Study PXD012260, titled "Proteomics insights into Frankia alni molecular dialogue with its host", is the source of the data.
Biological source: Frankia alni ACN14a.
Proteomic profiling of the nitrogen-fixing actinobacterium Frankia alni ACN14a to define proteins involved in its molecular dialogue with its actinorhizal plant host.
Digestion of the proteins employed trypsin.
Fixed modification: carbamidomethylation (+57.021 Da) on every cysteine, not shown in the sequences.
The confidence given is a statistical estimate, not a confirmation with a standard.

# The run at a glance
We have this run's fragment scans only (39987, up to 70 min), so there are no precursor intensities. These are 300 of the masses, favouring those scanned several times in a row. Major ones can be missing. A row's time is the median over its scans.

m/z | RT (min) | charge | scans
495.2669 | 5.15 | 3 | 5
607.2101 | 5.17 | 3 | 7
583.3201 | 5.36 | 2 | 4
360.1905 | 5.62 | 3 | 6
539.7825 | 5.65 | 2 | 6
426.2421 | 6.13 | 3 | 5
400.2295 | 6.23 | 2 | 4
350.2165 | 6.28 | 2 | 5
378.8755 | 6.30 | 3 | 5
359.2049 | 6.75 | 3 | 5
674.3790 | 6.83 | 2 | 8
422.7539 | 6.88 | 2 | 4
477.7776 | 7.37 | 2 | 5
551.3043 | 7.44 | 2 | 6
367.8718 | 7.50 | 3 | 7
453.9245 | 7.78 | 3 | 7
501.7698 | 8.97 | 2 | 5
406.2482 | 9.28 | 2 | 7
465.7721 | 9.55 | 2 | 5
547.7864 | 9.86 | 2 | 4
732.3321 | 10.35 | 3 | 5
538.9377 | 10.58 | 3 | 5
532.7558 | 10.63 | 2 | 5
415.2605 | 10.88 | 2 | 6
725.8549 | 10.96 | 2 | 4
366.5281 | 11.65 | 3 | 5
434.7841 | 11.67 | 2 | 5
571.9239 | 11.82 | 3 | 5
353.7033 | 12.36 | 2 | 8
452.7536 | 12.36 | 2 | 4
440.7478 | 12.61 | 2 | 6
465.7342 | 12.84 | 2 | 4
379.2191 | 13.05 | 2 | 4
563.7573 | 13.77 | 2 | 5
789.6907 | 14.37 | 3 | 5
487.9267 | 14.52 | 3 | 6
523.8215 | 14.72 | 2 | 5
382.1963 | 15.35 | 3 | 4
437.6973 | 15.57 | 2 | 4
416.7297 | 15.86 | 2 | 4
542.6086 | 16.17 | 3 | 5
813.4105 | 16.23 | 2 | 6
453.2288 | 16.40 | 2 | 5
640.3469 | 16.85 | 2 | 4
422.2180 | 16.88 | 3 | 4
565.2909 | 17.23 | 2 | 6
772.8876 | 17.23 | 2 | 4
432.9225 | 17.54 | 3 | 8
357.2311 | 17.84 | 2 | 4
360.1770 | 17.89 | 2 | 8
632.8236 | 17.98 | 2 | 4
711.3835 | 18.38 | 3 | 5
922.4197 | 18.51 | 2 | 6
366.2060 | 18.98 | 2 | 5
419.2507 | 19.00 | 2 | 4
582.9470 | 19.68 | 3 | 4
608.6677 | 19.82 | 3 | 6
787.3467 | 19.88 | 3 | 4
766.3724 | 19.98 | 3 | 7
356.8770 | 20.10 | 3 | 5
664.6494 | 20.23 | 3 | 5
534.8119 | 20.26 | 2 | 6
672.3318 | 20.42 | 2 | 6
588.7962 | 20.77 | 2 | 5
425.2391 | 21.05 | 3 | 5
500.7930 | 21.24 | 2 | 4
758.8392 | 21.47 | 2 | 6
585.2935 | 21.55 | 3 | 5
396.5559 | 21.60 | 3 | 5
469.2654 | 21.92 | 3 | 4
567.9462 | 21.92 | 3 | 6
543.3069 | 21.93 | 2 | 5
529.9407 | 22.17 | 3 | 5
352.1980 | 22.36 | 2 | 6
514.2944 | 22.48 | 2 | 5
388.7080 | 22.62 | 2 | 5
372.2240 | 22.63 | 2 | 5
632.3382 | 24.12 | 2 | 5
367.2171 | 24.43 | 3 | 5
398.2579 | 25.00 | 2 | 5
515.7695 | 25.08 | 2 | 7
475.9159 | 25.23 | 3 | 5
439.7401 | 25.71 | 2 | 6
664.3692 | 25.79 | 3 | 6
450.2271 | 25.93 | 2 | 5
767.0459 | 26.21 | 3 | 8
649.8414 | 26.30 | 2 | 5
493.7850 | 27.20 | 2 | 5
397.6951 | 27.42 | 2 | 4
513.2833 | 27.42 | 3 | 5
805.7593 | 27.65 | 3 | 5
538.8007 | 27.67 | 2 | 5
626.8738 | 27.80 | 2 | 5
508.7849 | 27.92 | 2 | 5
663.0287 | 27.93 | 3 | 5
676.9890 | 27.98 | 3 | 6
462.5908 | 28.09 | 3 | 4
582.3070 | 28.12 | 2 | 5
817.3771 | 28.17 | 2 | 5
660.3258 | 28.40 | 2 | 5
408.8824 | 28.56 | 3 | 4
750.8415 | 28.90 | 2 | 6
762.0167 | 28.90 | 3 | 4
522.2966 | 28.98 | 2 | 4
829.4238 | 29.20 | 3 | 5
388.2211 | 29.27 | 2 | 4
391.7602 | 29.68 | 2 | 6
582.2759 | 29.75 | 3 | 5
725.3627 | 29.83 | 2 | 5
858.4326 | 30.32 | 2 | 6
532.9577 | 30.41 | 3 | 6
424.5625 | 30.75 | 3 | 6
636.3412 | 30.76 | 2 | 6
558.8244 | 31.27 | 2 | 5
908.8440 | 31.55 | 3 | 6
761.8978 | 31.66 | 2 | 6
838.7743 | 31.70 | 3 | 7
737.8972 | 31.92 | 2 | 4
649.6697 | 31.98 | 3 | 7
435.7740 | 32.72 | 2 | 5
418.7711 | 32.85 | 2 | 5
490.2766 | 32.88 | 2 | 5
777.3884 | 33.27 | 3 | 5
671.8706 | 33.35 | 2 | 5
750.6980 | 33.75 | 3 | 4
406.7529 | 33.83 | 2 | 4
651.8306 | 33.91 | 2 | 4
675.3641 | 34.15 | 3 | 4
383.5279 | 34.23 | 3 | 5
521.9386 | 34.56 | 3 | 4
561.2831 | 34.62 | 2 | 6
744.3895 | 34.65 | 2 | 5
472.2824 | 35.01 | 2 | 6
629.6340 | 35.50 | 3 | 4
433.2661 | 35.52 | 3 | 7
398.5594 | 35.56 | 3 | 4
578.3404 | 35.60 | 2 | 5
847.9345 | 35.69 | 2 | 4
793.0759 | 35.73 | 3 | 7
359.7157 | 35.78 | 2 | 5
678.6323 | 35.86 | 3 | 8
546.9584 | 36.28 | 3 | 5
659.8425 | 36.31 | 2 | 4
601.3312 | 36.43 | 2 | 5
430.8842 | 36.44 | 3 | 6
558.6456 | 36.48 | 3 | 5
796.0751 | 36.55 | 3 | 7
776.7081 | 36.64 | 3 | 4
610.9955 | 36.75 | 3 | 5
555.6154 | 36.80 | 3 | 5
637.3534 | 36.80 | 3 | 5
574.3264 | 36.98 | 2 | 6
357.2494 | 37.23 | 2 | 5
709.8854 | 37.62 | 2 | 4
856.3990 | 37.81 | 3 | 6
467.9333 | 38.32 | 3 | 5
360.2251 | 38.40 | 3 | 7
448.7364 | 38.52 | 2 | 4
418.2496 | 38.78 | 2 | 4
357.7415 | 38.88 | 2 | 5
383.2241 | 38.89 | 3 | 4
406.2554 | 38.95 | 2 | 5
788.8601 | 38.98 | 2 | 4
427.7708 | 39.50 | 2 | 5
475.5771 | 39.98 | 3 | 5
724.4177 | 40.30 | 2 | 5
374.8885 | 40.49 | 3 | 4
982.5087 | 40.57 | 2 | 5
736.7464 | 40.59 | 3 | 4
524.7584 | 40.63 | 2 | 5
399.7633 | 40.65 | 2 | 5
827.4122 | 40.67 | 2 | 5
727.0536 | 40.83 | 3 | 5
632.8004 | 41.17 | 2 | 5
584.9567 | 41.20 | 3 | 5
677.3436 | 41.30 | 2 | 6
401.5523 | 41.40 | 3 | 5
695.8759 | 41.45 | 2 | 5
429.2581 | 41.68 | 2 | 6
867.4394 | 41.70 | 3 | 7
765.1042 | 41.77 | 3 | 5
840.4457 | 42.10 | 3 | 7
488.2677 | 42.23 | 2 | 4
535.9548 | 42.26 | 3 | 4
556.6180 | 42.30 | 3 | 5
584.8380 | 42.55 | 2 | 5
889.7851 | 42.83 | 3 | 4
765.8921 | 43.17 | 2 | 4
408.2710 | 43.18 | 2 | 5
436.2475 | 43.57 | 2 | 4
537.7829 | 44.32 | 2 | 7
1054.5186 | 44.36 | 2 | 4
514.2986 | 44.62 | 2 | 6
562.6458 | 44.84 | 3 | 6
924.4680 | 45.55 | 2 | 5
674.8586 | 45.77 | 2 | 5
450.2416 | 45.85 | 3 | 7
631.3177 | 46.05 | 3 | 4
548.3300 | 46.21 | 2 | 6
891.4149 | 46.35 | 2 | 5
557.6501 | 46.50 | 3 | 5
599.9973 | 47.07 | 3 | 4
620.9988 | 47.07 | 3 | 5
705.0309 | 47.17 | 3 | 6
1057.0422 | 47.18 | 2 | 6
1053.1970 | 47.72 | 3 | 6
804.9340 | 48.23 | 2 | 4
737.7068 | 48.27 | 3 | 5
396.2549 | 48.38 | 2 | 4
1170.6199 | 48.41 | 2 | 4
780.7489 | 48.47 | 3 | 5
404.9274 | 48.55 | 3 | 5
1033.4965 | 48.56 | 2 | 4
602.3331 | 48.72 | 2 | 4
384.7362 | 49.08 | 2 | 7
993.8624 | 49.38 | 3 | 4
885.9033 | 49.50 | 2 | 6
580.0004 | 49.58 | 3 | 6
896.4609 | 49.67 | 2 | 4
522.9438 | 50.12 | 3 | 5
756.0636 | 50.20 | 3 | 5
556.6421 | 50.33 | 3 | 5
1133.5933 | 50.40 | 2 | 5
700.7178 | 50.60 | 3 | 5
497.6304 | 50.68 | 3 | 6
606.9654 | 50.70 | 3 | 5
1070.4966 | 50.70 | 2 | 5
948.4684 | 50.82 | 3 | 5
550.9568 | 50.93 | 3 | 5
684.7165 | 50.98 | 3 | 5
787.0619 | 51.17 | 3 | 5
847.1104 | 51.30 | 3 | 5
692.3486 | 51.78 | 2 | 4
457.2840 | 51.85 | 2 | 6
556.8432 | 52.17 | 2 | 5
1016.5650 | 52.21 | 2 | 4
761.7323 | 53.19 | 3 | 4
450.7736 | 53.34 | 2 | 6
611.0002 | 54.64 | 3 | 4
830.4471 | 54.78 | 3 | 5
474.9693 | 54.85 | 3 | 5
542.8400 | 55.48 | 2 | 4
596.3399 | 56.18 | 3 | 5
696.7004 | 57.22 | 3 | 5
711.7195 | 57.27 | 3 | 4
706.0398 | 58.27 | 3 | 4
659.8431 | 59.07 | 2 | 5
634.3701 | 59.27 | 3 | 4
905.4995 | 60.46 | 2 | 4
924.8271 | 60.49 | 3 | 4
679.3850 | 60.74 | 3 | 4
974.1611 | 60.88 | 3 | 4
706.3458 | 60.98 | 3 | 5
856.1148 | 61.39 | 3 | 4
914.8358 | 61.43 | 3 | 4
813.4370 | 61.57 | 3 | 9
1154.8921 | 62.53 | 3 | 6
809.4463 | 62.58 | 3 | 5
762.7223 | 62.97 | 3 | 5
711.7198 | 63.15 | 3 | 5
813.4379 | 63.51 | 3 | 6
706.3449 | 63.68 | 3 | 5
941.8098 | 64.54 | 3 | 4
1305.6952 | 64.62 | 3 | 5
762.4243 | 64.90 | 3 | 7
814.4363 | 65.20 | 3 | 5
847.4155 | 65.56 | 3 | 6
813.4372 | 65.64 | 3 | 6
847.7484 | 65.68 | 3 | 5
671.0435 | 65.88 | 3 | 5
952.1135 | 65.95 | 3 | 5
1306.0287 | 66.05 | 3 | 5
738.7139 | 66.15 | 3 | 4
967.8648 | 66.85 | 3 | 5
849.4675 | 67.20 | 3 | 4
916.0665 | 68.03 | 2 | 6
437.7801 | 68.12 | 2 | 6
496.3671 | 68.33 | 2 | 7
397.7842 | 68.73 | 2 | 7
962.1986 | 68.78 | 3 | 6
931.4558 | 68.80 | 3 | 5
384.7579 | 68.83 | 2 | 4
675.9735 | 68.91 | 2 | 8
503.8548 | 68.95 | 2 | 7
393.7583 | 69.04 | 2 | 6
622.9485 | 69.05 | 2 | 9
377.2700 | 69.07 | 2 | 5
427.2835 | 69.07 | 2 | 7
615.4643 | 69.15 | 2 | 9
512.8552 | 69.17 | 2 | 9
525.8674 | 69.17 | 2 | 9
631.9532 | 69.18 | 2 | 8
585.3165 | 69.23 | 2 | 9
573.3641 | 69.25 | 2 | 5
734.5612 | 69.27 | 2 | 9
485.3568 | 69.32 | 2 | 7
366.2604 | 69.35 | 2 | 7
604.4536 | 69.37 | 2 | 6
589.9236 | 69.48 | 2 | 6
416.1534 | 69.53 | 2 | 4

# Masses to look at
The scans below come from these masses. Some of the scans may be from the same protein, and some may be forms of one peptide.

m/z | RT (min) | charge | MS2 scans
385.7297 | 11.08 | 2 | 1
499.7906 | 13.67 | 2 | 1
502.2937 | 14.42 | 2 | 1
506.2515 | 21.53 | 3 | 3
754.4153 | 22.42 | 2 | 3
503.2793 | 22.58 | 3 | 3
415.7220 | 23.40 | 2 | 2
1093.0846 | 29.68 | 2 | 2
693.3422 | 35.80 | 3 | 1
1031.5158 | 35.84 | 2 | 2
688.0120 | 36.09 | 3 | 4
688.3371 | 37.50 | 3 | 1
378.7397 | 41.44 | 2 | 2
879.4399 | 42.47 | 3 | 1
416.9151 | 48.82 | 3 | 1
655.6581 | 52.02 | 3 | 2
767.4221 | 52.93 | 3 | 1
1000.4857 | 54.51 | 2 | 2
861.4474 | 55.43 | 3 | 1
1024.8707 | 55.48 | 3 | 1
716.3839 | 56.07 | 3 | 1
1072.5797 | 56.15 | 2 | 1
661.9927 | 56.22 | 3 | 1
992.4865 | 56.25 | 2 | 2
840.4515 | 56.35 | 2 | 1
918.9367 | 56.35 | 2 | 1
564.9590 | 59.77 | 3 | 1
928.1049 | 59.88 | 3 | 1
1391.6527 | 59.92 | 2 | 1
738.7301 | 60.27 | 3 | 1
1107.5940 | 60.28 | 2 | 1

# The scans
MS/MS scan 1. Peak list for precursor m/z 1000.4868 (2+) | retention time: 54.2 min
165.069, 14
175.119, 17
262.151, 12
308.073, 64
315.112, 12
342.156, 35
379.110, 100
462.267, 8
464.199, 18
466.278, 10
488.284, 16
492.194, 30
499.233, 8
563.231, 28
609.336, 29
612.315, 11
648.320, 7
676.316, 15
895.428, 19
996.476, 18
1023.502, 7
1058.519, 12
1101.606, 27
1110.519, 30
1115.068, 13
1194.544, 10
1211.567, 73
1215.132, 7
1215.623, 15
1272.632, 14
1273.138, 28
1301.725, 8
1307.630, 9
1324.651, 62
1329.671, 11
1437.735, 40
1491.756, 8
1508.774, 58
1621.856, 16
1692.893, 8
Ranking:
* M(ox)CAIALLTNTGNDFTVSR, 0.99
Identified fragments: 379.110 [b3], 1211.567 [y11], 308.073 [b2], 1324.651 [y12], 1508.774 [y14], 1437.735 [y13], 492.194 [b4], 1110.519 [y10], 609.336 [y5], 563.231 [b5], 895.428 [y8], 996.476 [y9], 464.199 [a4], 175.119 [y1], 1621.856 [y15], 676.316 [b6], 315.112 [b3-64], 262.151 [y2], 612.315 [b6-64], 1194.544 [y11-17], 1307.630 [y12-17], 499.233 [b5-64], 462.267 [y4], 1692.893 [y16], 1491.756 [y14-17], 648.320 [a6]

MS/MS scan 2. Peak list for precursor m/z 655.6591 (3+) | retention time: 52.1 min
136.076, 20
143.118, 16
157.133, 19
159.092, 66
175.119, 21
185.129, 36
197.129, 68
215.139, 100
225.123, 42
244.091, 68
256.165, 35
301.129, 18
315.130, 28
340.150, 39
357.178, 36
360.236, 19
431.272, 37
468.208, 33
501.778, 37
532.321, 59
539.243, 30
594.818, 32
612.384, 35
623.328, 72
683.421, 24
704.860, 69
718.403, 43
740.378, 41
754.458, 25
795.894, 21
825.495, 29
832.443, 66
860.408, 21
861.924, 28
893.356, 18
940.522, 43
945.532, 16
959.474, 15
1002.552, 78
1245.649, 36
Ranking:
* ELDQAYGWGLNWTAGRK, 0.99
Identified fragments: 215.139 [a2], 1002.552 [y9], 623.328 [y11^2+], 704.860 [y12^2+], 244.091 [internal DQ], 832.443 [y7], 159.092 [Imm-W], 532.321 [y5], 718.403 [y6], 225.123 [b2-18], 740.378 [y13^2+], 340.150 [b3-18], 501.778 [y9^2+], 431.272 [y4], 1245.649 [y11], 357.178 [internal LDQ], 468.208 [b4-18], 594.818 [y10^2+], 539.243 [b5-18], 861.924 [y15^2+], 315.130 [internal DQA], 795.894 [y14-17^2+], 136.076 [Imm-Y], 360.236 [y3], 301.129 [internal NW], 945.532 [y8]

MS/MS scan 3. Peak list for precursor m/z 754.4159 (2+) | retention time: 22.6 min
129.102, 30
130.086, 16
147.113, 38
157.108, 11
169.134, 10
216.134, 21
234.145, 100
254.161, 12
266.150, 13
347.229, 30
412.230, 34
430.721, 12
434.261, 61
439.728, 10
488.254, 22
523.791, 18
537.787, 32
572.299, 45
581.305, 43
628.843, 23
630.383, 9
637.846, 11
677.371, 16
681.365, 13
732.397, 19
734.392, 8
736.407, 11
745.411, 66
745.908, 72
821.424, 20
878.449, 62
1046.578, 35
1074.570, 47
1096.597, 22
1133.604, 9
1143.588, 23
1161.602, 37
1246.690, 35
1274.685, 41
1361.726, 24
Ranking:
* RPGTPPAGSGPVSLSK, 0.99
Identified fragments: 234.145 [y2], 745.908 [parent-17^2+], 745.411 [parent-18^2+], 878.449 [b10], 434.261 [y4], 1074.570 [b12], 572.299 [b13-18^2+], 581.305 [b13^2+], 1274.685 [b14], 147.113 [y1], 1161.602 [b13], 1246.690 [a14], 1046.578 [a12], 412.230 [b4], 537.787 [b12^2+], 129.102 [y1-18], 347.229 [y3], 1361.726 [b15], 628.843 [b14-18^2+], 1143.588 [b13-18], 1096.597 [y12], 488.254 [b11^2+], 216.134 [y2-18], 821.424 [b9], 130.086 [y1-17], 677.371 [b7], 681.365 [b15^2+], 266.150 [internal PPA], 430.721 [b10-18^2+], 254.161 [b2], 637.846 [b14^2+], 439.728 [b10^2+], 630.383 [y6], 1133.604 [a13], 734.392 [b8]

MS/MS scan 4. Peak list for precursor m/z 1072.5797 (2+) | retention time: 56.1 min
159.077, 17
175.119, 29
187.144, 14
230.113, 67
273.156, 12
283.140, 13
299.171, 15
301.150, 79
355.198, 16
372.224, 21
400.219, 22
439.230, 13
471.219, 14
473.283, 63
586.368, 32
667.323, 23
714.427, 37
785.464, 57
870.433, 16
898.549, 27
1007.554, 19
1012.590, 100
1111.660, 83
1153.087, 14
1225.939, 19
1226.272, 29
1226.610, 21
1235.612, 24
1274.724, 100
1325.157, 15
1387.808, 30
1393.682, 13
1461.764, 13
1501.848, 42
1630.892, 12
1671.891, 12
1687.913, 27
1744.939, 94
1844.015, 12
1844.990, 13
Ranking:
* TGAAVGGENLYVNLAQIGQIR, 0.99
Identified fragments: 1012.590 [y9], 1274.724 [y11], 1744.939 [y16], 1111.660 [y10], 301.150 [b4], 230.113 [b3], 473.283 [y4], 785.464 [y7], 1501.848 [y13], 714.427 [y6], 586.368 [y5], 1387.808 [y12], 175.119 [y1], 1687.913 [y15], 898.549 [y8], 400.219 [b5], 372.224 [a5], 159.077 [b2], 870.433 [b10], 299.171 [internal NLA], 439.230 [b6-18], 283.140 [b4-18], 273.156 [a4], 1844.015 [y17], 1630.892 [y14]

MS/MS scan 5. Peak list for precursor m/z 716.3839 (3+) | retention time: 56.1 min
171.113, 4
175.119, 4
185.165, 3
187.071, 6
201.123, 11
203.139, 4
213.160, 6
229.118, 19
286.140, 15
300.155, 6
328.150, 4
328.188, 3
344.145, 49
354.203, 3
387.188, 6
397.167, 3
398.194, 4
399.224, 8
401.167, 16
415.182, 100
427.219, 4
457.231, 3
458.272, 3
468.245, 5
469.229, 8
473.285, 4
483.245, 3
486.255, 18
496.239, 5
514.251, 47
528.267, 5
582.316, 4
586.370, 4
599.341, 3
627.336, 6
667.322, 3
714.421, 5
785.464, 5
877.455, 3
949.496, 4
Ranking:
* TGAAVGGEN(deam)LYVNLAQIGQIR isolated at M+2, 0.40
* TGAAVGGENLYVN(deam)LAQIGQIR isolated at M+2, 0.30
Identified fragments (first sequence): 714.421 [y6], 785.464 [y7], 473.285 [y4], 175.119 [y1], 586.370 [y5]

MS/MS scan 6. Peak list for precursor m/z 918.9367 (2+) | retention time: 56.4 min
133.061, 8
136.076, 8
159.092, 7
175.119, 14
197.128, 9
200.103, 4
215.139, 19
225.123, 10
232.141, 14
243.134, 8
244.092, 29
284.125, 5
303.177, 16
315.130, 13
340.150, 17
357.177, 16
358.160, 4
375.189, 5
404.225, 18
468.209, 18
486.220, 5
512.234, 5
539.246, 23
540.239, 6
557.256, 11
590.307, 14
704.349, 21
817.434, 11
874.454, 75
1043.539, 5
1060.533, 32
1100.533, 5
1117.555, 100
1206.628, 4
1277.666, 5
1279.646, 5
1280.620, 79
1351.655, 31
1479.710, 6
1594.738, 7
Compared with scan 2, this peptide measures about 128.10 Da lighter. Shifted by that mass: that scan's y3 to 232.141 (y2 here), y4 to 303.177 (y3 here), y5 to 404.225 (y4 here), y6 to 590.307 (y5 here), y7 to 704.349 (y6 here).
Ranking:
* ELDQAYGWGLNWTAGR, 0.99
Identified fragments: 1117.555 [y10], 1280.620 [y11], 874.454 [y8], 1060.533 [y9], 1351.655 [y12], 244.092 [internal DQ], 539.246 [b5-18], 704.349 [y6], 215.139 [a2], 404.225 [y4], 468.209 [b4-18], 340.150 [b3-18], 303.177 [y3], 357.177 [internal LDQ], 175.119 [y1], 232.141 [y2], 590.307 [y5], 315.130 [internal DQA], 817.434 [y7], 557.256 [b5], 225.123 [b2-18], 243.134 [b2], 136.076 [Imm-Y], 159.092 [Imm-W], 1594.738 [y14], 1479.710 [y13], 1100.533 [y10-17], 486.220 [b4], 358.160 [b3], 200.103 [internal QA]

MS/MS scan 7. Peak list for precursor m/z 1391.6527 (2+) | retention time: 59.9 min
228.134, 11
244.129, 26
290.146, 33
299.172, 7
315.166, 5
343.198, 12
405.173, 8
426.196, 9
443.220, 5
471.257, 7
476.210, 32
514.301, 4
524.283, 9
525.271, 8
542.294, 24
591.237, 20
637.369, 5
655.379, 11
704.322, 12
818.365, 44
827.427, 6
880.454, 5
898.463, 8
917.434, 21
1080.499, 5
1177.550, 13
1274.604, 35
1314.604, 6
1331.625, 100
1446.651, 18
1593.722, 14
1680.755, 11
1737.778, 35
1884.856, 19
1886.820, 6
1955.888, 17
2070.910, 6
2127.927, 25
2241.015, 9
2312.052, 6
Ranking:
* SGVVQALGDAFGSFDGPPYVNLDADDR, 0.99
Identified fragments: 1331.625 [y12], 818.365 [y7], 1274.604 [y11], 1737.778 [y16], 290.146 [y2], 476.210 [y4], 244.129 [b3], 2127.927 [y20], 542.294 [b6], 917.434 [y8], 591.237 [y5], 1884.856 [y17], 1446.651 [y13], 1955.888 [y18], 1593.722 [y14], 1177.550 [y10], 343.198 [b4], 704.322 [y6], 228.134 [internal VQ], 655.379 [b7], 1680.755 [y15], 2241.015 [y21], 524.283 [b6-18], 898.463 [b10], 405.173 [y3], 525.271 [b6-17], 299.172 [internal VQA], 471.257 [b5], 2070.910 [y19], 2312.052 [y22], 827.427 [b9], 1314.604 [y12-17], 880.454 [b10-18], 637.369 [b7-18], 1080.499 [y9], 514.301 [a6]

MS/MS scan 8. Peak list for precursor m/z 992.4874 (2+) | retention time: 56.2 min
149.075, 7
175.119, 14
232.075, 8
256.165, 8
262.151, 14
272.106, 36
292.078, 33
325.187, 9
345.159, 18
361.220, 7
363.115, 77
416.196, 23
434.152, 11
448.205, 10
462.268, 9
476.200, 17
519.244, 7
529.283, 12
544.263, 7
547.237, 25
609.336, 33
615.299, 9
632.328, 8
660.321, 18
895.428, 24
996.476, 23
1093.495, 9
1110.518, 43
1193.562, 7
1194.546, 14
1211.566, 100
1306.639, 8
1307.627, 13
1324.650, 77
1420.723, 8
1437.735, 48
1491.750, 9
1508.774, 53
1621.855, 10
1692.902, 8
Relative to scan 1, the neutral mass is about 16.00 Da lighter. The peaks in common include scan 1's y9, y10, y11, y12, y13, y14, y15 and y16. Shifted by that mass: scan 1's b2 to 292.078, b3 to 363.115, b4 to 476.200, b5 to 547.237, b6 to 660.321.
Ranking:
* MCAIALLTNTGNDFTVSR, 0.99
Identified fragments: 1211.566 [y11], 1324.650 [y12], 363.115 [b3], 1508.774 [y14], 1437.735 [y13], 1110.518 [y10], 609.336 [y5], 292.078 [b2], 547.237 [b5], 895.428 [y8], 996.476 [y9], 416.196 [internal CAIA], 660.321 [b6], 345.159 [internal CAI], 476.200 [b4], 262.151 [y2], 1194.546 [y11-17], 175.119 [y1], 1307.627 [y12-17], 448.205 [a4], 1621.855 [y15], 1093.495 [y10-17], 1491.750 [y14-17], 462.268 [y4], 1306.639 [y12-18], 632.328 [a6], 1692.902 [y16], 232.075 [internal CA], 256.165 [internal AIA], 519.244 [a5], 1193.562 [y11-18], 361.220 [y3]

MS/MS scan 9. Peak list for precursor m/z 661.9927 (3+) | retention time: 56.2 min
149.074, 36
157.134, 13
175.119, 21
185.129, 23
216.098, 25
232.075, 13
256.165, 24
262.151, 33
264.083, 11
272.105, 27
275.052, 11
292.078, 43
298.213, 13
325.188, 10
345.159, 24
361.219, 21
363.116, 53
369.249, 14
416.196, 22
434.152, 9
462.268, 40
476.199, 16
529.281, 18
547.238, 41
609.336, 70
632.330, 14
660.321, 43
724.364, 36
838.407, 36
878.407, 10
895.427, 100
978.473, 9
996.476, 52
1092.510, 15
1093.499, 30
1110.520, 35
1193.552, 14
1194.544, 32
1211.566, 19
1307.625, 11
Same neutral mass as scan 8, at another charge and at about the same time. The peaks in common include that scan's y2, y3, y4, y5, y8, y9, y10 and y11.
Ranking:
* MCAIALLTNTGNDFTVSR, 0.99
Identified fragments: 895.427 [y8], 609.336 [y5], 363.116 [b3], 996.476 [y9], 660.321 [b6], 292.078 [b2], 547.238 [b5], 462.268 [y4], 838.407 [y7], 724.364 [y6], 1110.520 [y10], 262.151 [y2], 1194.544 [y11-17], 1093.499 [y10-17], 216.098 [internal TN], 345.159 [internal CAI], 256.165 [internal AIA], 185.129 [internal AI], 416.196 [internal CAIA], 361.219 [y3], 175.119 [y1], 1211.566 [y11], 476.199 [b4], 1092.510 [y10-18], 1193.552 [y11-18], 369.249 [internal AIAL], 632.330 [a6], 298.213 [internal IAL], 232.075 [internal CA], 157.134 [internal AI-28], 1307.625 [y12-17], 264.083 [a2], 878.407 [y8-17], 978.473 [y9-18]

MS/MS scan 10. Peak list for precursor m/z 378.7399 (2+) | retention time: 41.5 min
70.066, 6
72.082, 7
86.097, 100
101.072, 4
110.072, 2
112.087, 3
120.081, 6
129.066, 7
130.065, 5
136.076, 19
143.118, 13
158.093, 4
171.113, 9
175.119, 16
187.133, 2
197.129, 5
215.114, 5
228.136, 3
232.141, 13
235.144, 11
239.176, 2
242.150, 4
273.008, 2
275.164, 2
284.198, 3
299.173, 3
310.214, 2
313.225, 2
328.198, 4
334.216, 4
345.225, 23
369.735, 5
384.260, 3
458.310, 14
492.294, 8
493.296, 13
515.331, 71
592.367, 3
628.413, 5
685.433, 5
Ranking:
* AGLGLLGR, 0.99
Identified fragments: 86.097 [Imm-L/I], 515.331 [y5], 345.225 [y3], 175.119 [y1], 458.310 [y4], 143.118 [internal GL-28], 232.141 [y2], 171.113 [internal GL], 129.066 [b2], 628.413 [y6], 369.735 [parent-18^2+], 685.433 [y7], 215.114 [y2-17], 101.072 [a2], 158.093 [y1-17], 328.198 [y3-17], 242.150 [b3], 228.136 [internal GLG], 299.173 [b4], 112.087 [Imm-R-17], 284.198 [internal LGL]

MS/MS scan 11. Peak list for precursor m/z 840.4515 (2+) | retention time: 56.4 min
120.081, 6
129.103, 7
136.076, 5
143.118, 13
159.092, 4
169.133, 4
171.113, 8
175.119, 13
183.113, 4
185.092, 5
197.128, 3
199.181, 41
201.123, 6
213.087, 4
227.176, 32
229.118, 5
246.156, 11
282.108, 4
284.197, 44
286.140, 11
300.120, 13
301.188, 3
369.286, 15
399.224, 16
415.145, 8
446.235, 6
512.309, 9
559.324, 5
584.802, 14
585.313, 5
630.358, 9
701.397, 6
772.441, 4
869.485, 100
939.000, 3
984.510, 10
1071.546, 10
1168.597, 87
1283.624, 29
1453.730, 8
Ranking:
* LLGIDPSDPAAALAEAR, 0.99
Identified fragments: 869.485 [y9], 1168.597 [y12], 284.197 [b3], 199.181 [a2], 227.176 [b2], 1283.624 [y13], 399.224 [internal LGID], 584.802 [y12^2+], 300.120 [internal DPS], 175.119 [y1], 143.118 [internal LG-28], 286.140 [internal GID], 246.156 [y2], 984.510 [y10], 1071.546 [y11], 512.309 [b5], 630.358 [y6], 171.113 [internal LG], 415.145 [internal DPSD], 1453.730 [y15], 446.235 [y4], 701.397 [y7], 201.123 [internal ID-28], 185.092 [internal PS], 559.324 [y5], 229.118 [internal ID], 282.108 [internal DPS-18], 213.087 [internal DP]

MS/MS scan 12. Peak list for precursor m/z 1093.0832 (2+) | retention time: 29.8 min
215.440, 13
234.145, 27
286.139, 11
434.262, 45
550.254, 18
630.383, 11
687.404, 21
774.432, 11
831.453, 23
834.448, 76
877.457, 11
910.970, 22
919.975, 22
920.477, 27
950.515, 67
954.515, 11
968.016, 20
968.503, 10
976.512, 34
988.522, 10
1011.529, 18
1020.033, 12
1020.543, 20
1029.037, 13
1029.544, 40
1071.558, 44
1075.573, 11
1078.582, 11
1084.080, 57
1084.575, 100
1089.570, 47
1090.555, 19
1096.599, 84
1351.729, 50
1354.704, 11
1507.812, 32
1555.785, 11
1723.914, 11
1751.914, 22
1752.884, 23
Compared with scan 3, the neutral mass is about 677.33 Da heavier. Shared peaks include scan 3's y2, y4, y6 and y12. Shifted by that mass, divided by the ion's charge: scan 3's b4 to 1089.570 (b10 here), b7 to 1354.704 (b13 here), b10 to 1555.785 (b16 here), b12 to 1751.914 (b18 here), b13^2+ to 919.975 (b19^2+ here).
Ranking:
* GIDYTKRPGTPPAGSGPVSLSK, 0.99
Identified fragments: 1084.575 [parent-17^2+], 1096.599 [y12], 834.448 [b7], 950.515 [y19^2+], 1084.080 [parent-18^2+], 1351.729 [y15], 1089.570 [b10], 434.262 [y4], 1071.558 [b10-18], 976.512 [b20^2+], 1507.812 [y16], 920.477 [b19^2+ 13C], 234.145 [y2], 831.453 [y9], 910.970 [b19-18^2+], 919.975 [b19^2+], 1751.914 [b18], 687.404 [y7], 1020.543 [b21^2+ 13C], 1011.529 [b21-17^2+], 550.254 [b5], 1020.033 [b21^2+], 774.432 [y8], 1723.914 [a18], 286.139 [b3], 630.383 [y6], 1354.704 [b13], 1555.785 [b16], 1078.582 [y12-18], 988.522 [b9]

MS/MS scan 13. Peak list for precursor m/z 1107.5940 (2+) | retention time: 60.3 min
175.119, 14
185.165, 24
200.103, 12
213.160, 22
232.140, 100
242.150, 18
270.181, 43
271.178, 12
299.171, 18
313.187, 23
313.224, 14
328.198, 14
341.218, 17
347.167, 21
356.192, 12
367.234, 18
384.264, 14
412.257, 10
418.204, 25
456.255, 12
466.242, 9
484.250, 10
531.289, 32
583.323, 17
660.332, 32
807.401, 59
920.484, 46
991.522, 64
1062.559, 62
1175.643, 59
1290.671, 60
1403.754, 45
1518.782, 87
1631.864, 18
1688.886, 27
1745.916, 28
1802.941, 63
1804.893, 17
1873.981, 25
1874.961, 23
Ranking:
* VLGAAGGGIDLDLAALFELADGR, 0.99
Identified fragments: 232.140 [y2], 1518.782 [y14], 991.522 [y9], 1802.941 [y18], 1062.559 [y10], 1290.671 [y12], 807.401 [y7], 1175.643 [y11], 920.484 [y8], 1403.754 [y13], 270.181 [b3], 531.289 [y5], 660.332 [y6], 1745.916 [y17], 1688.886 [y16], 1873.981 [y19], 418.204 [y4], 185.165 [a2], 313.187 [internal LGAA], 213.160 [b2], 347.167 [y3], 242.150 [internal LGA], 1631.864 [y15], 583.323 [b8], 341.218 [b4], 384.264 [a5], 175.119 [y1], 313.224 [a4], 200.103 [internal GAA], 412.257 [b5]

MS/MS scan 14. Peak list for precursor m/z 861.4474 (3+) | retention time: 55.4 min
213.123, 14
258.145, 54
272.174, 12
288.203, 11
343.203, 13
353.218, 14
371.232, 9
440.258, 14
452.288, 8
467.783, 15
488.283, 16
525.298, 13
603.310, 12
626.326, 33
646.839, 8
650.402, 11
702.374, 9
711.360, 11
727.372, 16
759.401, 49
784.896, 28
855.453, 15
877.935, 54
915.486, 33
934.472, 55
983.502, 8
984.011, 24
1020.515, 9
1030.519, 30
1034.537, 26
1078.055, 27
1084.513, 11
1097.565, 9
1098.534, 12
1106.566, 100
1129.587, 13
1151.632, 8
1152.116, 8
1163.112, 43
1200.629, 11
Ranking:
* TGVLGSTVLWFEQDDAGRPLPPAR, 0.99
Identified fragments: 1106.566 [y20^2+], 934.472 [y16^2+], 258.145 [b3], 877.935 [y15^2+], 1163.112 [y21^2+], 784.896 [y14^2+], 1078.055 [y19^2+], 1034.537 [y18^2+], 984.011 [y17^2+], 467.783 [y9^2+], 855.453 [parent-18^3+], 440.258 [y4], 353.218 [b4-18], 525.298 [y10^2+], 650.402 [y6], 711.360 [y13^2+], 371.232 [b4], 1097.565 [y20-18^2+], 646.839 [y12^2+]

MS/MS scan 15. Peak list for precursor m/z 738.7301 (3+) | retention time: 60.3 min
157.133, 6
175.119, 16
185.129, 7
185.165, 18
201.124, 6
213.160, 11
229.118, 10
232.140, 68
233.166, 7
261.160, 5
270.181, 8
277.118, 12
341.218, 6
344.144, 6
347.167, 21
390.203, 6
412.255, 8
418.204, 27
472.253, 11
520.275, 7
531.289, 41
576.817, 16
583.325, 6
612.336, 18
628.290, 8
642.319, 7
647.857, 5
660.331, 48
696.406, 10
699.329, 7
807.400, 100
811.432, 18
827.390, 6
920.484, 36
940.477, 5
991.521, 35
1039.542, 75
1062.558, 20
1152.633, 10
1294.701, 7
The same neutral mass as scan 13, at another charge and at about the same time. Shared peaks include that scan's y3, y4, y5, y6, y7, y8, y9 and y10.
Ranking:
* VLGAAGGGIDLDLAALFELADGR, 0.99
Identified fragments: 807.400 [y7], 1039.542 [b12], 232.140 [y2], 660.331 [y6], 531.289 [y5], 920.484 [y8], 991.521 [y9], 418.204 [y4], 347.167 [y3], 1062.558 [y10], 185.165 [a2], 811.432 [b10], 175.119 [y1], 277.118 [internal FE], 213.160 [b2], 1152.633 [b13], 696.406 [b9], 229.118 [internal ID], 412.255 [b5], 270.181 [b3], 642.319 [y6-18], 185.129 [internal LA], 233.166 [internal LF-28], 1294.701 [b15], 157.133 [internal LA-28], 583.325 [b8], 390.203 [internal LFE], 344.144 [internal DLD], 341.218 [b4], 201.124 [internal ID-28], 261.160 [internal LF]

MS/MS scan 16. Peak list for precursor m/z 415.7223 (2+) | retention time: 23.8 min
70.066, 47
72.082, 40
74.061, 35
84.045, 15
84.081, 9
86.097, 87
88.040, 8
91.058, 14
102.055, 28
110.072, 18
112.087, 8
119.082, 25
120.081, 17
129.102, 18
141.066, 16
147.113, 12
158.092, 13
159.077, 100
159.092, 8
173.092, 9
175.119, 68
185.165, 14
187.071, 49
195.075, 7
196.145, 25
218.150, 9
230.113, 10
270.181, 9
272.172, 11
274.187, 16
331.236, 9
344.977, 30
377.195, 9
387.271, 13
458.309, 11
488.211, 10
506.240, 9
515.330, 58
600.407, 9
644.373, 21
Ranking:
* DAEGALVR, 0.99
Identified fragments: 159.077 [a2], 86.097 [Imm-L/I], 175.119 [y1], 515.330 [y5], 187.071 [b2], 72.082 [Imm-V], 102.055 [Imm-E], 644.373 [y6], 274.187 [y2], 84.045 [Imm-E-18], 158.092 [y1-17], 387.271 [y3], 458.309 [y4], 88.040 [a1], 112.087 [Imm-R-17]

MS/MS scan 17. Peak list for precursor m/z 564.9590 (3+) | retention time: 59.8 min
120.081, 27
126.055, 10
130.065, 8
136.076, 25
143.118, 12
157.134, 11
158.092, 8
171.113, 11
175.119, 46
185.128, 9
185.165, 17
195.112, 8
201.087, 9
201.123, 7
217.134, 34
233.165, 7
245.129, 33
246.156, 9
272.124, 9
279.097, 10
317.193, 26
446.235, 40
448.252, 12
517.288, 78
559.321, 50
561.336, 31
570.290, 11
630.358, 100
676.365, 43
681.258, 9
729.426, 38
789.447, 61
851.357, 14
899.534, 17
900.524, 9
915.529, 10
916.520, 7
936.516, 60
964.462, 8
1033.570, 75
Ranking:
* YDAEAMLGLVALEAAR, 0.99
Identified fragments: 630.358 [y6], 559.321 [y5], 175.119 [y1], 446.235 [y4], 729.426 [y7], 317.193 [y3], 136.076 [Imm-Y], 899.534 [y9], 851.357 [b8], 279.097 [b2], 246.156 [y2], 681.258 [b6], 272.124 [internal AEA], 158.092 [y1-17]

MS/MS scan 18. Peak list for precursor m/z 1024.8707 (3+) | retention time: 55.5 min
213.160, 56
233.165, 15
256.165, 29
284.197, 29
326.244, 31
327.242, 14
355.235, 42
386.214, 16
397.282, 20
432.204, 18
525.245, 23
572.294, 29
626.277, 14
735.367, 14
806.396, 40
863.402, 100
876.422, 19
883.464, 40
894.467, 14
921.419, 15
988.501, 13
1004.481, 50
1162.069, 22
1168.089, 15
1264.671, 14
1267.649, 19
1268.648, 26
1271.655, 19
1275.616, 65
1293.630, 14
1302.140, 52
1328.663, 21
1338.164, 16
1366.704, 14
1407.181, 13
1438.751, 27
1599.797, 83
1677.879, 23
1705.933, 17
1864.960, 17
Ranking:
* IVLAAPGDALGDLHQPNLPGTVDAYPNWR isolated at M+2, 0.90
Identified fragments: 1599.797 [y14], 1275.616 [y11], 213.160 [b2], 1302.140 [y24^2+], 355.235 [internal VLAA], 806.396 [y6], 326.244 [b3], 256.165 [internal LAA], 284.197 [internal VLA], 572.294 [y4], 1328.663 [y25-18^2+], 397.282 [b4], 921.419 [y7], 1293.630 [y24-17^2+], 735.367 [y5]

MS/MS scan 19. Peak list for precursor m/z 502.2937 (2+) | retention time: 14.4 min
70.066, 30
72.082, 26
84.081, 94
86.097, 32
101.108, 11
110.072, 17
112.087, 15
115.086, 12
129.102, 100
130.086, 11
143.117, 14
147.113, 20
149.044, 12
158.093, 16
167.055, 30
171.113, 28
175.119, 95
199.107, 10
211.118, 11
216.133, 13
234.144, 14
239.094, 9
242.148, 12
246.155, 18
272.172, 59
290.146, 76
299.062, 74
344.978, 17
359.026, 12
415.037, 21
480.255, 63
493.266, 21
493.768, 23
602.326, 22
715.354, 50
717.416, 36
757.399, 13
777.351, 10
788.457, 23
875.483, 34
Ranking:
* KSAPSVSLSK, 0.99
Identified fragments: 129.102 [y1-18], 84.081 [Imm-K-17], 717.416 [y7], 875.483 [y9], 86.097 [Imm-L/I], 70.066 [Imm-P], 72.082 [Imm-V], 788.457 [y8], 147.113 [y1], 234.144 [y2], 216.133 [b2], 130.086 [y1-17], 101.108 [a1], 199.107 [b2-17]

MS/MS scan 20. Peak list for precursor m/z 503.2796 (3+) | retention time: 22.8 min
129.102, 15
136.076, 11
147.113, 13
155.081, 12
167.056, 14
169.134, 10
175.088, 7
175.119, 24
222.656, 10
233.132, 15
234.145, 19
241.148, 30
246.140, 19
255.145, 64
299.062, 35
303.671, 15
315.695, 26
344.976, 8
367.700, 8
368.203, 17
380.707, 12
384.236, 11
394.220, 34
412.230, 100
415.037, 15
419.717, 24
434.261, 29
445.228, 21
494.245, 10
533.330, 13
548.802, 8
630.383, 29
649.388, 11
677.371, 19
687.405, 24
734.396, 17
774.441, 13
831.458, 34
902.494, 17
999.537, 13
The same neutral mass as scan 3, in a different charge state and at about the same time. Recurring here: that scan's b4, b7, b8, y1, y2, y4 and y6.
Ranking:
* RPGTPPAGSGPVSLSK, 0.99
Identified fragments: 412.230 [b4], 255.145 [b5^2+], 831.458 [y9], 394.220 [b4-18], 630.383 [y6], 434.261 [y4], 315.695 [y6^2+], 687.405 [y7], 234.145 [y2], 677.371 [b7], 246.140 [b5-18^2+], 734.396 [b8], 902.494 [y10], 303.671 [b6^2+], 129.102 [y1-18], 774.441 [y8], 147.113 [y1], 533.330 [y5], 155.081 [internal PG], 384.236 [a4], 367.700 [b8^2+], 548.802 [y12^2+]

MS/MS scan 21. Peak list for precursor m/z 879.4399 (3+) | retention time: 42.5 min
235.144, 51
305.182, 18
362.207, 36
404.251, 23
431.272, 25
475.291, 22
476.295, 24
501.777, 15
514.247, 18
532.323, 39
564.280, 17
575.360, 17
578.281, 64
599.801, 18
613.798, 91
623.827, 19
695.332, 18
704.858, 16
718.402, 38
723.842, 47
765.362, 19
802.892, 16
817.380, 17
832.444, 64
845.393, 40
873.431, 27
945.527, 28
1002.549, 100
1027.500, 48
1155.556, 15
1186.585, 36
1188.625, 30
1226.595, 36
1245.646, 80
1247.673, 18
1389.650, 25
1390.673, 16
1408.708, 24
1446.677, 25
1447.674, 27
Ranking:
* YVGGHRELDQAYGWGLNWTAGRK isolated at M+2, 0.99
Identified fragments: 1002.549 [y9], 613.798 [b11^2+], 1245.646 [y11], 578.281 [b10^2+], 832.444 [y7], 235.144 [a2], 1027.500 [b9], 723.842 [b13^2+], 845.393 [b15^2+], 532.323 [y5], 718.402 [y6], 1226.595 [b11], 1186.585 [y21^2+], 1188.625 [y10], 945.527 [y8], 1447.674 [b13 13C], 431.272 [y4], 1389.650 [b12], 1446.677 [b13], 1408.708 [y12], 695.332 [b12^2+], 514.247 [b5], 704.858 [y12^2+], 501.777 [y9^2+], 1155.556 [b10]

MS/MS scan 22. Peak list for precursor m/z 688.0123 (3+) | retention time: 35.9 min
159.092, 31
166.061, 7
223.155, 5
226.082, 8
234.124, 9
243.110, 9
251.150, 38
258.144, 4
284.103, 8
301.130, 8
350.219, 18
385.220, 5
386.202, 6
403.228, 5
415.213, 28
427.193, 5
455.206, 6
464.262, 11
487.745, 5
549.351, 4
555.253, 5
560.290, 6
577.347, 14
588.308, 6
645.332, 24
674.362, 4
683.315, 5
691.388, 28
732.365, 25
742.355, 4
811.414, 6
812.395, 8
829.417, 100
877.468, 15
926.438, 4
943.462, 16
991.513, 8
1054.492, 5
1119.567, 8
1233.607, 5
Ranking:
* LHVNLNWNQNPSGGQQQK, 0.99
Identified fragments: 829.417 [y8], 251.150 [b2], 159.092 [Imm-W], 415.213 [y8^2+], 691.388 [b6], 732.365 [y7], 645.332 [y6], 350.219 [b3], 943.462 [y9], 877.468 [b7], 577.347 [b5], 464.262 [b4], 243.110 [internal NQ], 991.513 [b8], 301.130 [internal NW], 812.395 [y8-17], 1119.567 [b9], 811.414 [y8-18], 588.308 [y5], 560.290 [b9^2+], 386.202 [y3-17], 1233.607 [b10], 555.253 [internal PSGGQQ], 385.220 [y3-18], 403.228 [y3], 223.155 [a2], 1054.492 [y10-17], 487.745 [b8-17^2+], 427.193 [internal QNPS], 549.351 [a5], 258.144 [y2-17], 926.438 [y9-17], 674.362 [b6-17]

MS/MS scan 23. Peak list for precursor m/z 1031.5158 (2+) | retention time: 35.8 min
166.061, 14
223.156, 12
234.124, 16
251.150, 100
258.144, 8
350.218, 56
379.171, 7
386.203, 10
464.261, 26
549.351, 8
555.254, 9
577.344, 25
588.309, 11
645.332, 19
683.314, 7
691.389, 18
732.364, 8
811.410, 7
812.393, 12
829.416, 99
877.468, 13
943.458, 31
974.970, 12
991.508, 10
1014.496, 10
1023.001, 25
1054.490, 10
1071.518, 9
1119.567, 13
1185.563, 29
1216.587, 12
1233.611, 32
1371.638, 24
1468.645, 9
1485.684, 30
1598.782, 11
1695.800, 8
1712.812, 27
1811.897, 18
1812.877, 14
The same neutral mass as scan 22, at another charge and at about the same time. Recurring here: scan 22's b8, b9, b10, y5, y6, y7, y8 and y9.
Ranking:
* LHVNLNWNQNPSGGQQQK, 0.99
Identified fragments: 251.150 [b2], 829.416 [y8], 350.218 [b3], 1233.611 [b10], 943.458 [y9], 1485.684 [y13], 1185.563 [y11], 1712.812 [y15], 464.261 [b4], 1023.001 [parent-17^2+], 577.344 [b5], 1371.638 [y12], 645.332 [y6], 691.389 [b6], 1119.567 [b9], 877.468 [b7], 223.156 [a2], 1216.587 [b10-17], 974.970 [y17^2+], 812.393 [y8-17], 588.309 [y5], 991.508 [b8], 1054.490 [y10-17], 386.203 [y3-17], 1071.518 [y10], 1468.645 [y13-17], 555.254 [internal PSGGQQ], 732.364 [y7], 549.351 [a5], 258.144 [y2-17], 811.410 [y8-18]

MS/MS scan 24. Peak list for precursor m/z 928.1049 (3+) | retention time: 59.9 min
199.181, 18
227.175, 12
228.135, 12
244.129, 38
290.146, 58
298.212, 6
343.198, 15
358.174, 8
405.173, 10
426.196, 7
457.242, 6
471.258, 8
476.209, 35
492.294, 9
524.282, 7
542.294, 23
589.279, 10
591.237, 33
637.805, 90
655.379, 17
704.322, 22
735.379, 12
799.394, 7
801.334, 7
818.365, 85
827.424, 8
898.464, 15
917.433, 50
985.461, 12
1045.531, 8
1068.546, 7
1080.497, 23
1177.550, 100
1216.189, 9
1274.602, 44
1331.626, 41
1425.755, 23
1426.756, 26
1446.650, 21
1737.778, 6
The same neutral mass as scan 7, in a different charge state and at about the same time. Recurring here: scan 7's y7, y8, y9, y10, y11, y12, y13 and y16.
Ranking:
* SGVVQALGDAFGSFDGPPYVNLDADDR, 0.99
Identified fragments: 1177.550 [y10], 637.805 [y11^2+], 818.365 [y7], 290.146 [y2], 917.433 [y8], 1274.602 [y11], 1331.626 [y12], 244.129 [b3], 476.209 [y4], 591.237 [y5], 1080.497 [y9], 542.294 [b6], 704.322 [y6], 1446.650 [y13], 655.379 [b7], 343.198 [b4], 898.464 [b10], 228.135 [internal VQ], 405.173 [y3], 589.279 [y10^2+], 471.258 [b5], 827.424 [b9], 1045.531 [b11], 358.174 [internal PPY], 801.334 [y7-17], 524.282 [b6-18], 1737.778 [y16], 457.242 [internal PPYV]

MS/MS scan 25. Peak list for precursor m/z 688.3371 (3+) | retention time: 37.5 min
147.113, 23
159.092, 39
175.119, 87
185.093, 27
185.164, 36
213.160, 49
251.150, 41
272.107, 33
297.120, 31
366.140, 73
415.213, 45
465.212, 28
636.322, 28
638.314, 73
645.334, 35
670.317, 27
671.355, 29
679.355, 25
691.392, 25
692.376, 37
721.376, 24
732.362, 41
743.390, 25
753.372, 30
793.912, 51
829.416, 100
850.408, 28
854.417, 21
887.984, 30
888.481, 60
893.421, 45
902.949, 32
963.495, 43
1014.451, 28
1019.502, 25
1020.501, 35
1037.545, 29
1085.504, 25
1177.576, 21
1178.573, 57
Ranking:
* LHVNLN(deam)WNQNPSGGQQQK, 0.35
* LHVNLNWN(deam)QNPSGGQQQK, 0.15
* LHVN(deam)LNWNQNPSGGQQQK, 0.15
* LHVNLNWNQN(deam)PSGGQQQK, 0.15
The fragments leave the site open.
Identified fragments (first sequence): 829.416 [y8], 415.213 [y8^2+], 251.150 [b2], 732.362 [y7], 159.092 [Imm-W], 692.376 [b6], 645.334 [y6], 147.113 [y1]

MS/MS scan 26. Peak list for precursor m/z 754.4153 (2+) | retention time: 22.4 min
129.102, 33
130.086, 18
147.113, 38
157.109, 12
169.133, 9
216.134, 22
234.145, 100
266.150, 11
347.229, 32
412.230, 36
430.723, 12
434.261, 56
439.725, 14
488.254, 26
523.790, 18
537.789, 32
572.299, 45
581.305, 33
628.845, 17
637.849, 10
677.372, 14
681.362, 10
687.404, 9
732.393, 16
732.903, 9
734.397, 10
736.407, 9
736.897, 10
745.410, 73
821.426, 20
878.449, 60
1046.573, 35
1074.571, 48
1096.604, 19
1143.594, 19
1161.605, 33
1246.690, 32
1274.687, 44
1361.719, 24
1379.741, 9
Same neutral mass as scan 20, at another charge and at about the same time. Shared peaks include that scan's b4, b7, b8, y1, y2, y4 and y7.
Ranking:
* RPGTPPAGSGPVSLSK, 0.99
Identified fragments: 234.145 [y2], 745.410 [parent-18^2+], 878.449 [b10], 434.261 [y4], 1074.571 [b12], 572.299 [b13-18^2+], 1274.687 [b14], 147.113 [y1], 412.230 [b4], 1046.573 [a12], 129.102 [y1-18], 581.305 [b13^2+], 1161.605 [b13], 537.789 [b12^2+], 1246.690 [a14], 347.229 [y3], 488.254 [b11^2+], 1361.719 [b15], 216.134 [y2-18], 821.426 [b9], 1143.594 [b13-18], 1096.604 [y12], 130.086 [y1-17], 628.845 [b14-18^2+], 439.725 [b10^2+], 677.372 [b7], 430.723 [b10-18^2+], 266.150 [internal PPA], 681.362 [b15^2+], 637.849 [b14^2+], 734.397 [b8], 687.404 [y7]

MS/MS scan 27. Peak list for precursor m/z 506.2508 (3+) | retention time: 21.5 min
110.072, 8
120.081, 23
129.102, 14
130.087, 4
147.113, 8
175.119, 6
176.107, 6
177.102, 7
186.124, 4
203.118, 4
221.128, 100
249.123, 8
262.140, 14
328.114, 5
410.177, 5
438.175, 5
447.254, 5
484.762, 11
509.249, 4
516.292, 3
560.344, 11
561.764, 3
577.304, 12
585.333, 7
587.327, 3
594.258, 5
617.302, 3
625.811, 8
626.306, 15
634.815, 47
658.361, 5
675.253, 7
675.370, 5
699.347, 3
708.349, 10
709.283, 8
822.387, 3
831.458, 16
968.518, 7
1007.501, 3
Ranking:
* RCDDQLAAAQAAAR, 0.90
Identified fragments: 675.253 [b5], 175.119 [y1], 658.361 [y7], 587.327 [y6], 516.292 [y5]

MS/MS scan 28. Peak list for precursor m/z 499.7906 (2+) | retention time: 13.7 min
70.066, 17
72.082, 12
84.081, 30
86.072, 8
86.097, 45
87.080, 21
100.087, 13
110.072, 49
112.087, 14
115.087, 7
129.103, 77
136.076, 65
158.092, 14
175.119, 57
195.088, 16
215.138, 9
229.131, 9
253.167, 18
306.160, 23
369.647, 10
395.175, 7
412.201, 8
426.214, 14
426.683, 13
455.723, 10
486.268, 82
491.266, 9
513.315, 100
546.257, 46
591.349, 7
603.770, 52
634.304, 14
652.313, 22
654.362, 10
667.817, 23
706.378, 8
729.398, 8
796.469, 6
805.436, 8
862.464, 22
Ranking:
* LRTDPAVAR, 0.99
Identified fragments: 513.315 [y5], 486.268 [b4], 175.119 [y1], 86.097 [Imm-L/I], 306.160 [y6-17^2+], 253.167 [b2-17], 70.066 [Imm-P], 112.087 [Imm-R-17], 158.092 [y1-17], 72.082 [Imm-V], 654.362 [b6], 229.131 [y2-17]

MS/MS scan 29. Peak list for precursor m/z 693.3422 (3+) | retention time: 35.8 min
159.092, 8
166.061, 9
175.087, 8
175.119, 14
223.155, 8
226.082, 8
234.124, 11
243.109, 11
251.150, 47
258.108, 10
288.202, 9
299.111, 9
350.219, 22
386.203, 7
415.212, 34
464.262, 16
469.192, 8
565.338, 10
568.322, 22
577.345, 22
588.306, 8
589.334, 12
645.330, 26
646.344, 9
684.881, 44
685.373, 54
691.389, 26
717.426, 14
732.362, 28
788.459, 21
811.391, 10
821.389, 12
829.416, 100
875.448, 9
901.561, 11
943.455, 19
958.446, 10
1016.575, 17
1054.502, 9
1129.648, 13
Against scan 23, the neutral mass is about 15.99 Da heavier. Recurring here: scan 23's b4, b5, b6, y5, y6, y7, y8 and y9.
Ranking:
* LHVNLNW(ox)NQNPSGGQQQK, 0.75
Identified fragments: 829.416 [y8], 251.150 [b2], 415.212 [y8^2+], 732.362 [y7], 645.330 [y6], 691.389 [b6], 350.219 [b3], 577.345 [b5], 943.455 [y9], 464.262 [b4], 243.109 [internal NQ], 1054.502 [y10-17], 875.448 [b7-18], 223.155 [a2], 588.306 [y5], 159.092 [Imm-W], 386.203 [y3-17]

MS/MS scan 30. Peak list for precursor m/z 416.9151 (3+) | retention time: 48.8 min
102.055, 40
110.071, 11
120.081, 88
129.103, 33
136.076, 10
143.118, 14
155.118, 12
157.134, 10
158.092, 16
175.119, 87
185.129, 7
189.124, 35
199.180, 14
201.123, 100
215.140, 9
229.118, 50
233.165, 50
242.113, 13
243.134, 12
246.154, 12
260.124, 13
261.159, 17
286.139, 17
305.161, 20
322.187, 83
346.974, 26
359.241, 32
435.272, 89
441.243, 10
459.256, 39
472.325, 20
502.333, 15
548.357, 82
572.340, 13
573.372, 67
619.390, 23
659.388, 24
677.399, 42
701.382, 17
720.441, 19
Ranking:
* AKSTALELLFR, 0.99
Identified fragments: 435.272 [y3], 120.081 [Imm-F], 175.119 [y1], 322.187 [y2], 548.357 [y4], 233.165 [internal LF-28], 677.399 [y5], 102.055 [Imm-E], 459.256 [b5], 659.388 [y5-18], 305.161 [y2-17], 701.382 [b7], 261.159 [internal LF], 158.092 [y1-17], 242.113 [internal STA-18], 260.124 [internal STA], 572.340 [b6], 243.134 [internal LE], 157.134 [internal AL-28], 441.243 [b5-18], 215.140 [internal LE-28], 185.129 [internal AL]

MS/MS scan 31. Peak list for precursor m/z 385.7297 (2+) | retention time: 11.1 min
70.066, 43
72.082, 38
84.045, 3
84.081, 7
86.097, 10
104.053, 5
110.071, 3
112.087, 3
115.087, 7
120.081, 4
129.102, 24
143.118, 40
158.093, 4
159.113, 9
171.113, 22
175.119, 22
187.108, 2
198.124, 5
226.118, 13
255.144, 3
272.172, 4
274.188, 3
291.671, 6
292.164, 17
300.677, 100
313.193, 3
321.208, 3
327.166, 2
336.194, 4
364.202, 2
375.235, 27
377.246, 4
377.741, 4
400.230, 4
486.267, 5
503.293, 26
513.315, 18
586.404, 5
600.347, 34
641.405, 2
Ranking:
* VAPQTVR, 0.99
Identified fragments: 300.677 [y5^2+], 70.066 [Imm-P], 143.118 [a2], 72.082 [Imm-V], 600.347 [y5], 375.235 [y3], 503.293 [y4], 171.113 [b2], 175.119 [y1], 292.164 [y5-17^2+], 226.118 [internal PQ], 291.671 [y5-18^2+], 198.124 [internal PQ-28], 486.267 [y4-17], 336.194 [y6^2+], 158.093 [y1-17], 112.087 [Imm-R-17], 274.188 [y2], 84.045 [Imm-Q-17], 327.166 [internal PQT]

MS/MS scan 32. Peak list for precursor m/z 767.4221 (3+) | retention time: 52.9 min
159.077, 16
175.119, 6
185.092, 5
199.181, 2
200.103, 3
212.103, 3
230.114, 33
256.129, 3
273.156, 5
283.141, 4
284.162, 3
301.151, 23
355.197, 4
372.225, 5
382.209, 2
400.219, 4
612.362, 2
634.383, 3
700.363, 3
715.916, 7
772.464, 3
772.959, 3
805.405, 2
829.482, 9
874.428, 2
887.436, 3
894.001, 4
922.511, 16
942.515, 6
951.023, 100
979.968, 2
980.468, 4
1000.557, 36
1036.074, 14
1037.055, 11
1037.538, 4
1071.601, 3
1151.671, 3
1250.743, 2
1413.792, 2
Against scan 4, the neutral mass is about 156.10 Da heavier. Shared peaks include that scan's b2, b3, b4, b5 and y1.
Ranking:
* TGAAVGGENLYVNLAQIGQIRR, 0.99
Identified fragments: 951.023 [y17^2+], 1000.557 [y18^2+], 230.114 [b3], 301.151 [b4], 159.077 [b2], 922.511 [y16^2+], 1036.074 [y19^2+], 829.482 [y14^2+], 715.916 [y12^2+], 942.515 [y17-17^2+], 175.119 [y1], 273.156 [a4], 372.225 [a5], 894.001 [y15^2+], 400.219 [b5], 283.141 [b4-18], 772.959 [y13^2+ 13C], 1151.671 [y10-17], 634.383 [y11^2+], 1071.601 [y20^2+], 772.464 [y13^2+], 212.103 [b3-18], 200.103 [internal AQ], 382.209 [b5-18], 1250.743 [y11-17], 612.362 [y5-17], 1413.792 [y12-17]

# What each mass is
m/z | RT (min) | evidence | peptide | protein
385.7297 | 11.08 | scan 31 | VAPQTVR | malQ
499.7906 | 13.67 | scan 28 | LRTDPAVAR | malQ
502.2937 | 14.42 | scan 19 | KSAPSVSLSK | terA
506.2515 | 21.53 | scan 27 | RCDDQLAAAQAAAR | malQ
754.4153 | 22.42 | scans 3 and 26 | RPGTPPAGSGPVSLSK | terA
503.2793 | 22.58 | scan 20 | RPGTPPAGSGPVSLSK | terA
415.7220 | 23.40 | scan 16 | DAEGALVR | malQ
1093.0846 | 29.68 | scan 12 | GIDYTKRPGTPPAGSGPVSLSK | terA
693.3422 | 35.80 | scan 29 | LHVNLNW(ox)NQNPSGGQQQK (uncertain) | terA, if the peptide is right
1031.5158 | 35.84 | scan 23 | LHVNLNWNQNPSGGQQQK | terA
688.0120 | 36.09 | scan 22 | LHVNLNWNQNPSGGQQQK | terA
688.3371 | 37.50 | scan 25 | LHVNLN(deam)WNQNPSGGQQQK (site uncertain) | terA
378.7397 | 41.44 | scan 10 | AGLGLLGR | malQ
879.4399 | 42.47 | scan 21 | YVGGHRELDQAYGWGLNWTAGRK isolated at M+2 | terA
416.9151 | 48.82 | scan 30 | AKSTALELLFR | malQ
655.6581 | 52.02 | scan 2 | ELDQAYGWGLNWTAGRK | terA
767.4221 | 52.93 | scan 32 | TGAAVGGENLYVNLAQIGQIRR | terA
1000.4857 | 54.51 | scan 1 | M(ox)CAIALLTNTGNDFTVSR | terA
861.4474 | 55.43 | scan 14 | TGVLGSTVLWFEQDDAGRPLPPAR | malQ
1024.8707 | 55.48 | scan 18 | IVLAAPGDALGDLHQPNLPGTVDAYPNWR isolated at M+2 | malQ
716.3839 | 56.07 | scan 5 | TGAAVGGEN(deam)LYVNLAQIGQIR isolated at M+2 (only a guess) | terA, if the peptide is right
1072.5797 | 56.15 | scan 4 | TGAAVGGENLYVNLAQIGQIR | terA
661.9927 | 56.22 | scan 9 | MCAIALLTNTGNDFTVSR | terA
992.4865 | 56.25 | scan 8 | MCAIALLTNTGNDFTVSR | terA
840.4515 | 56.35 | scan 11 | LLGIDPSDPAAALAEAR | malQ
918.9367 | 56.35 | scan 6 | ELDQAYGWGLNWTAGR | terA
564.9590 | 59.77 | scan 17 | YDAEAMLGLVALEAAR | malQ
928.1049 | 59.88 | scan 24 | SGVVQALGDAFGSFDGPPYVNLDADDR | terA
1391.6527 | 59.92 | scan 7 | SGVVQALGDAFGSFDGPPYVNLDADDR | terA
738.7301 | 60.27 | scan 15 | VLGAAGGGIDLDLAALFELADGR | terA
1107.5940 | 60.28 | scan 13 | VLGAAGGGIDLDLAALFELADGR | terA

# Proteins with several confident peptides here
- Scans 1, 2, 3, 4, 6, 7, 8, 9, 12, 13, 15, 19, 20, 21, 22, 23, 24, 25, 26 and 32: 12 peptides of Tellurium resistance protein terA (Partial) (terA, Q0RDE9). These scans cover residues 2-23, 28-37, 44-61, 68-139, 183-200 and 204-226 of its 226 residues. Scans 5 and 29 may belong here too.
- Scans 10, 11, 14, 16, 17, 18, 27, 28, 30 and 31: 10 peptides of 4-alpha-glucanotransferase (malQ, Q0RPM8). These scans cover residues 47-61, 66-82, 310-320, 407-420, 530-545, 569-592, 622-629, 702-730 and 746-754 of its 792 residues.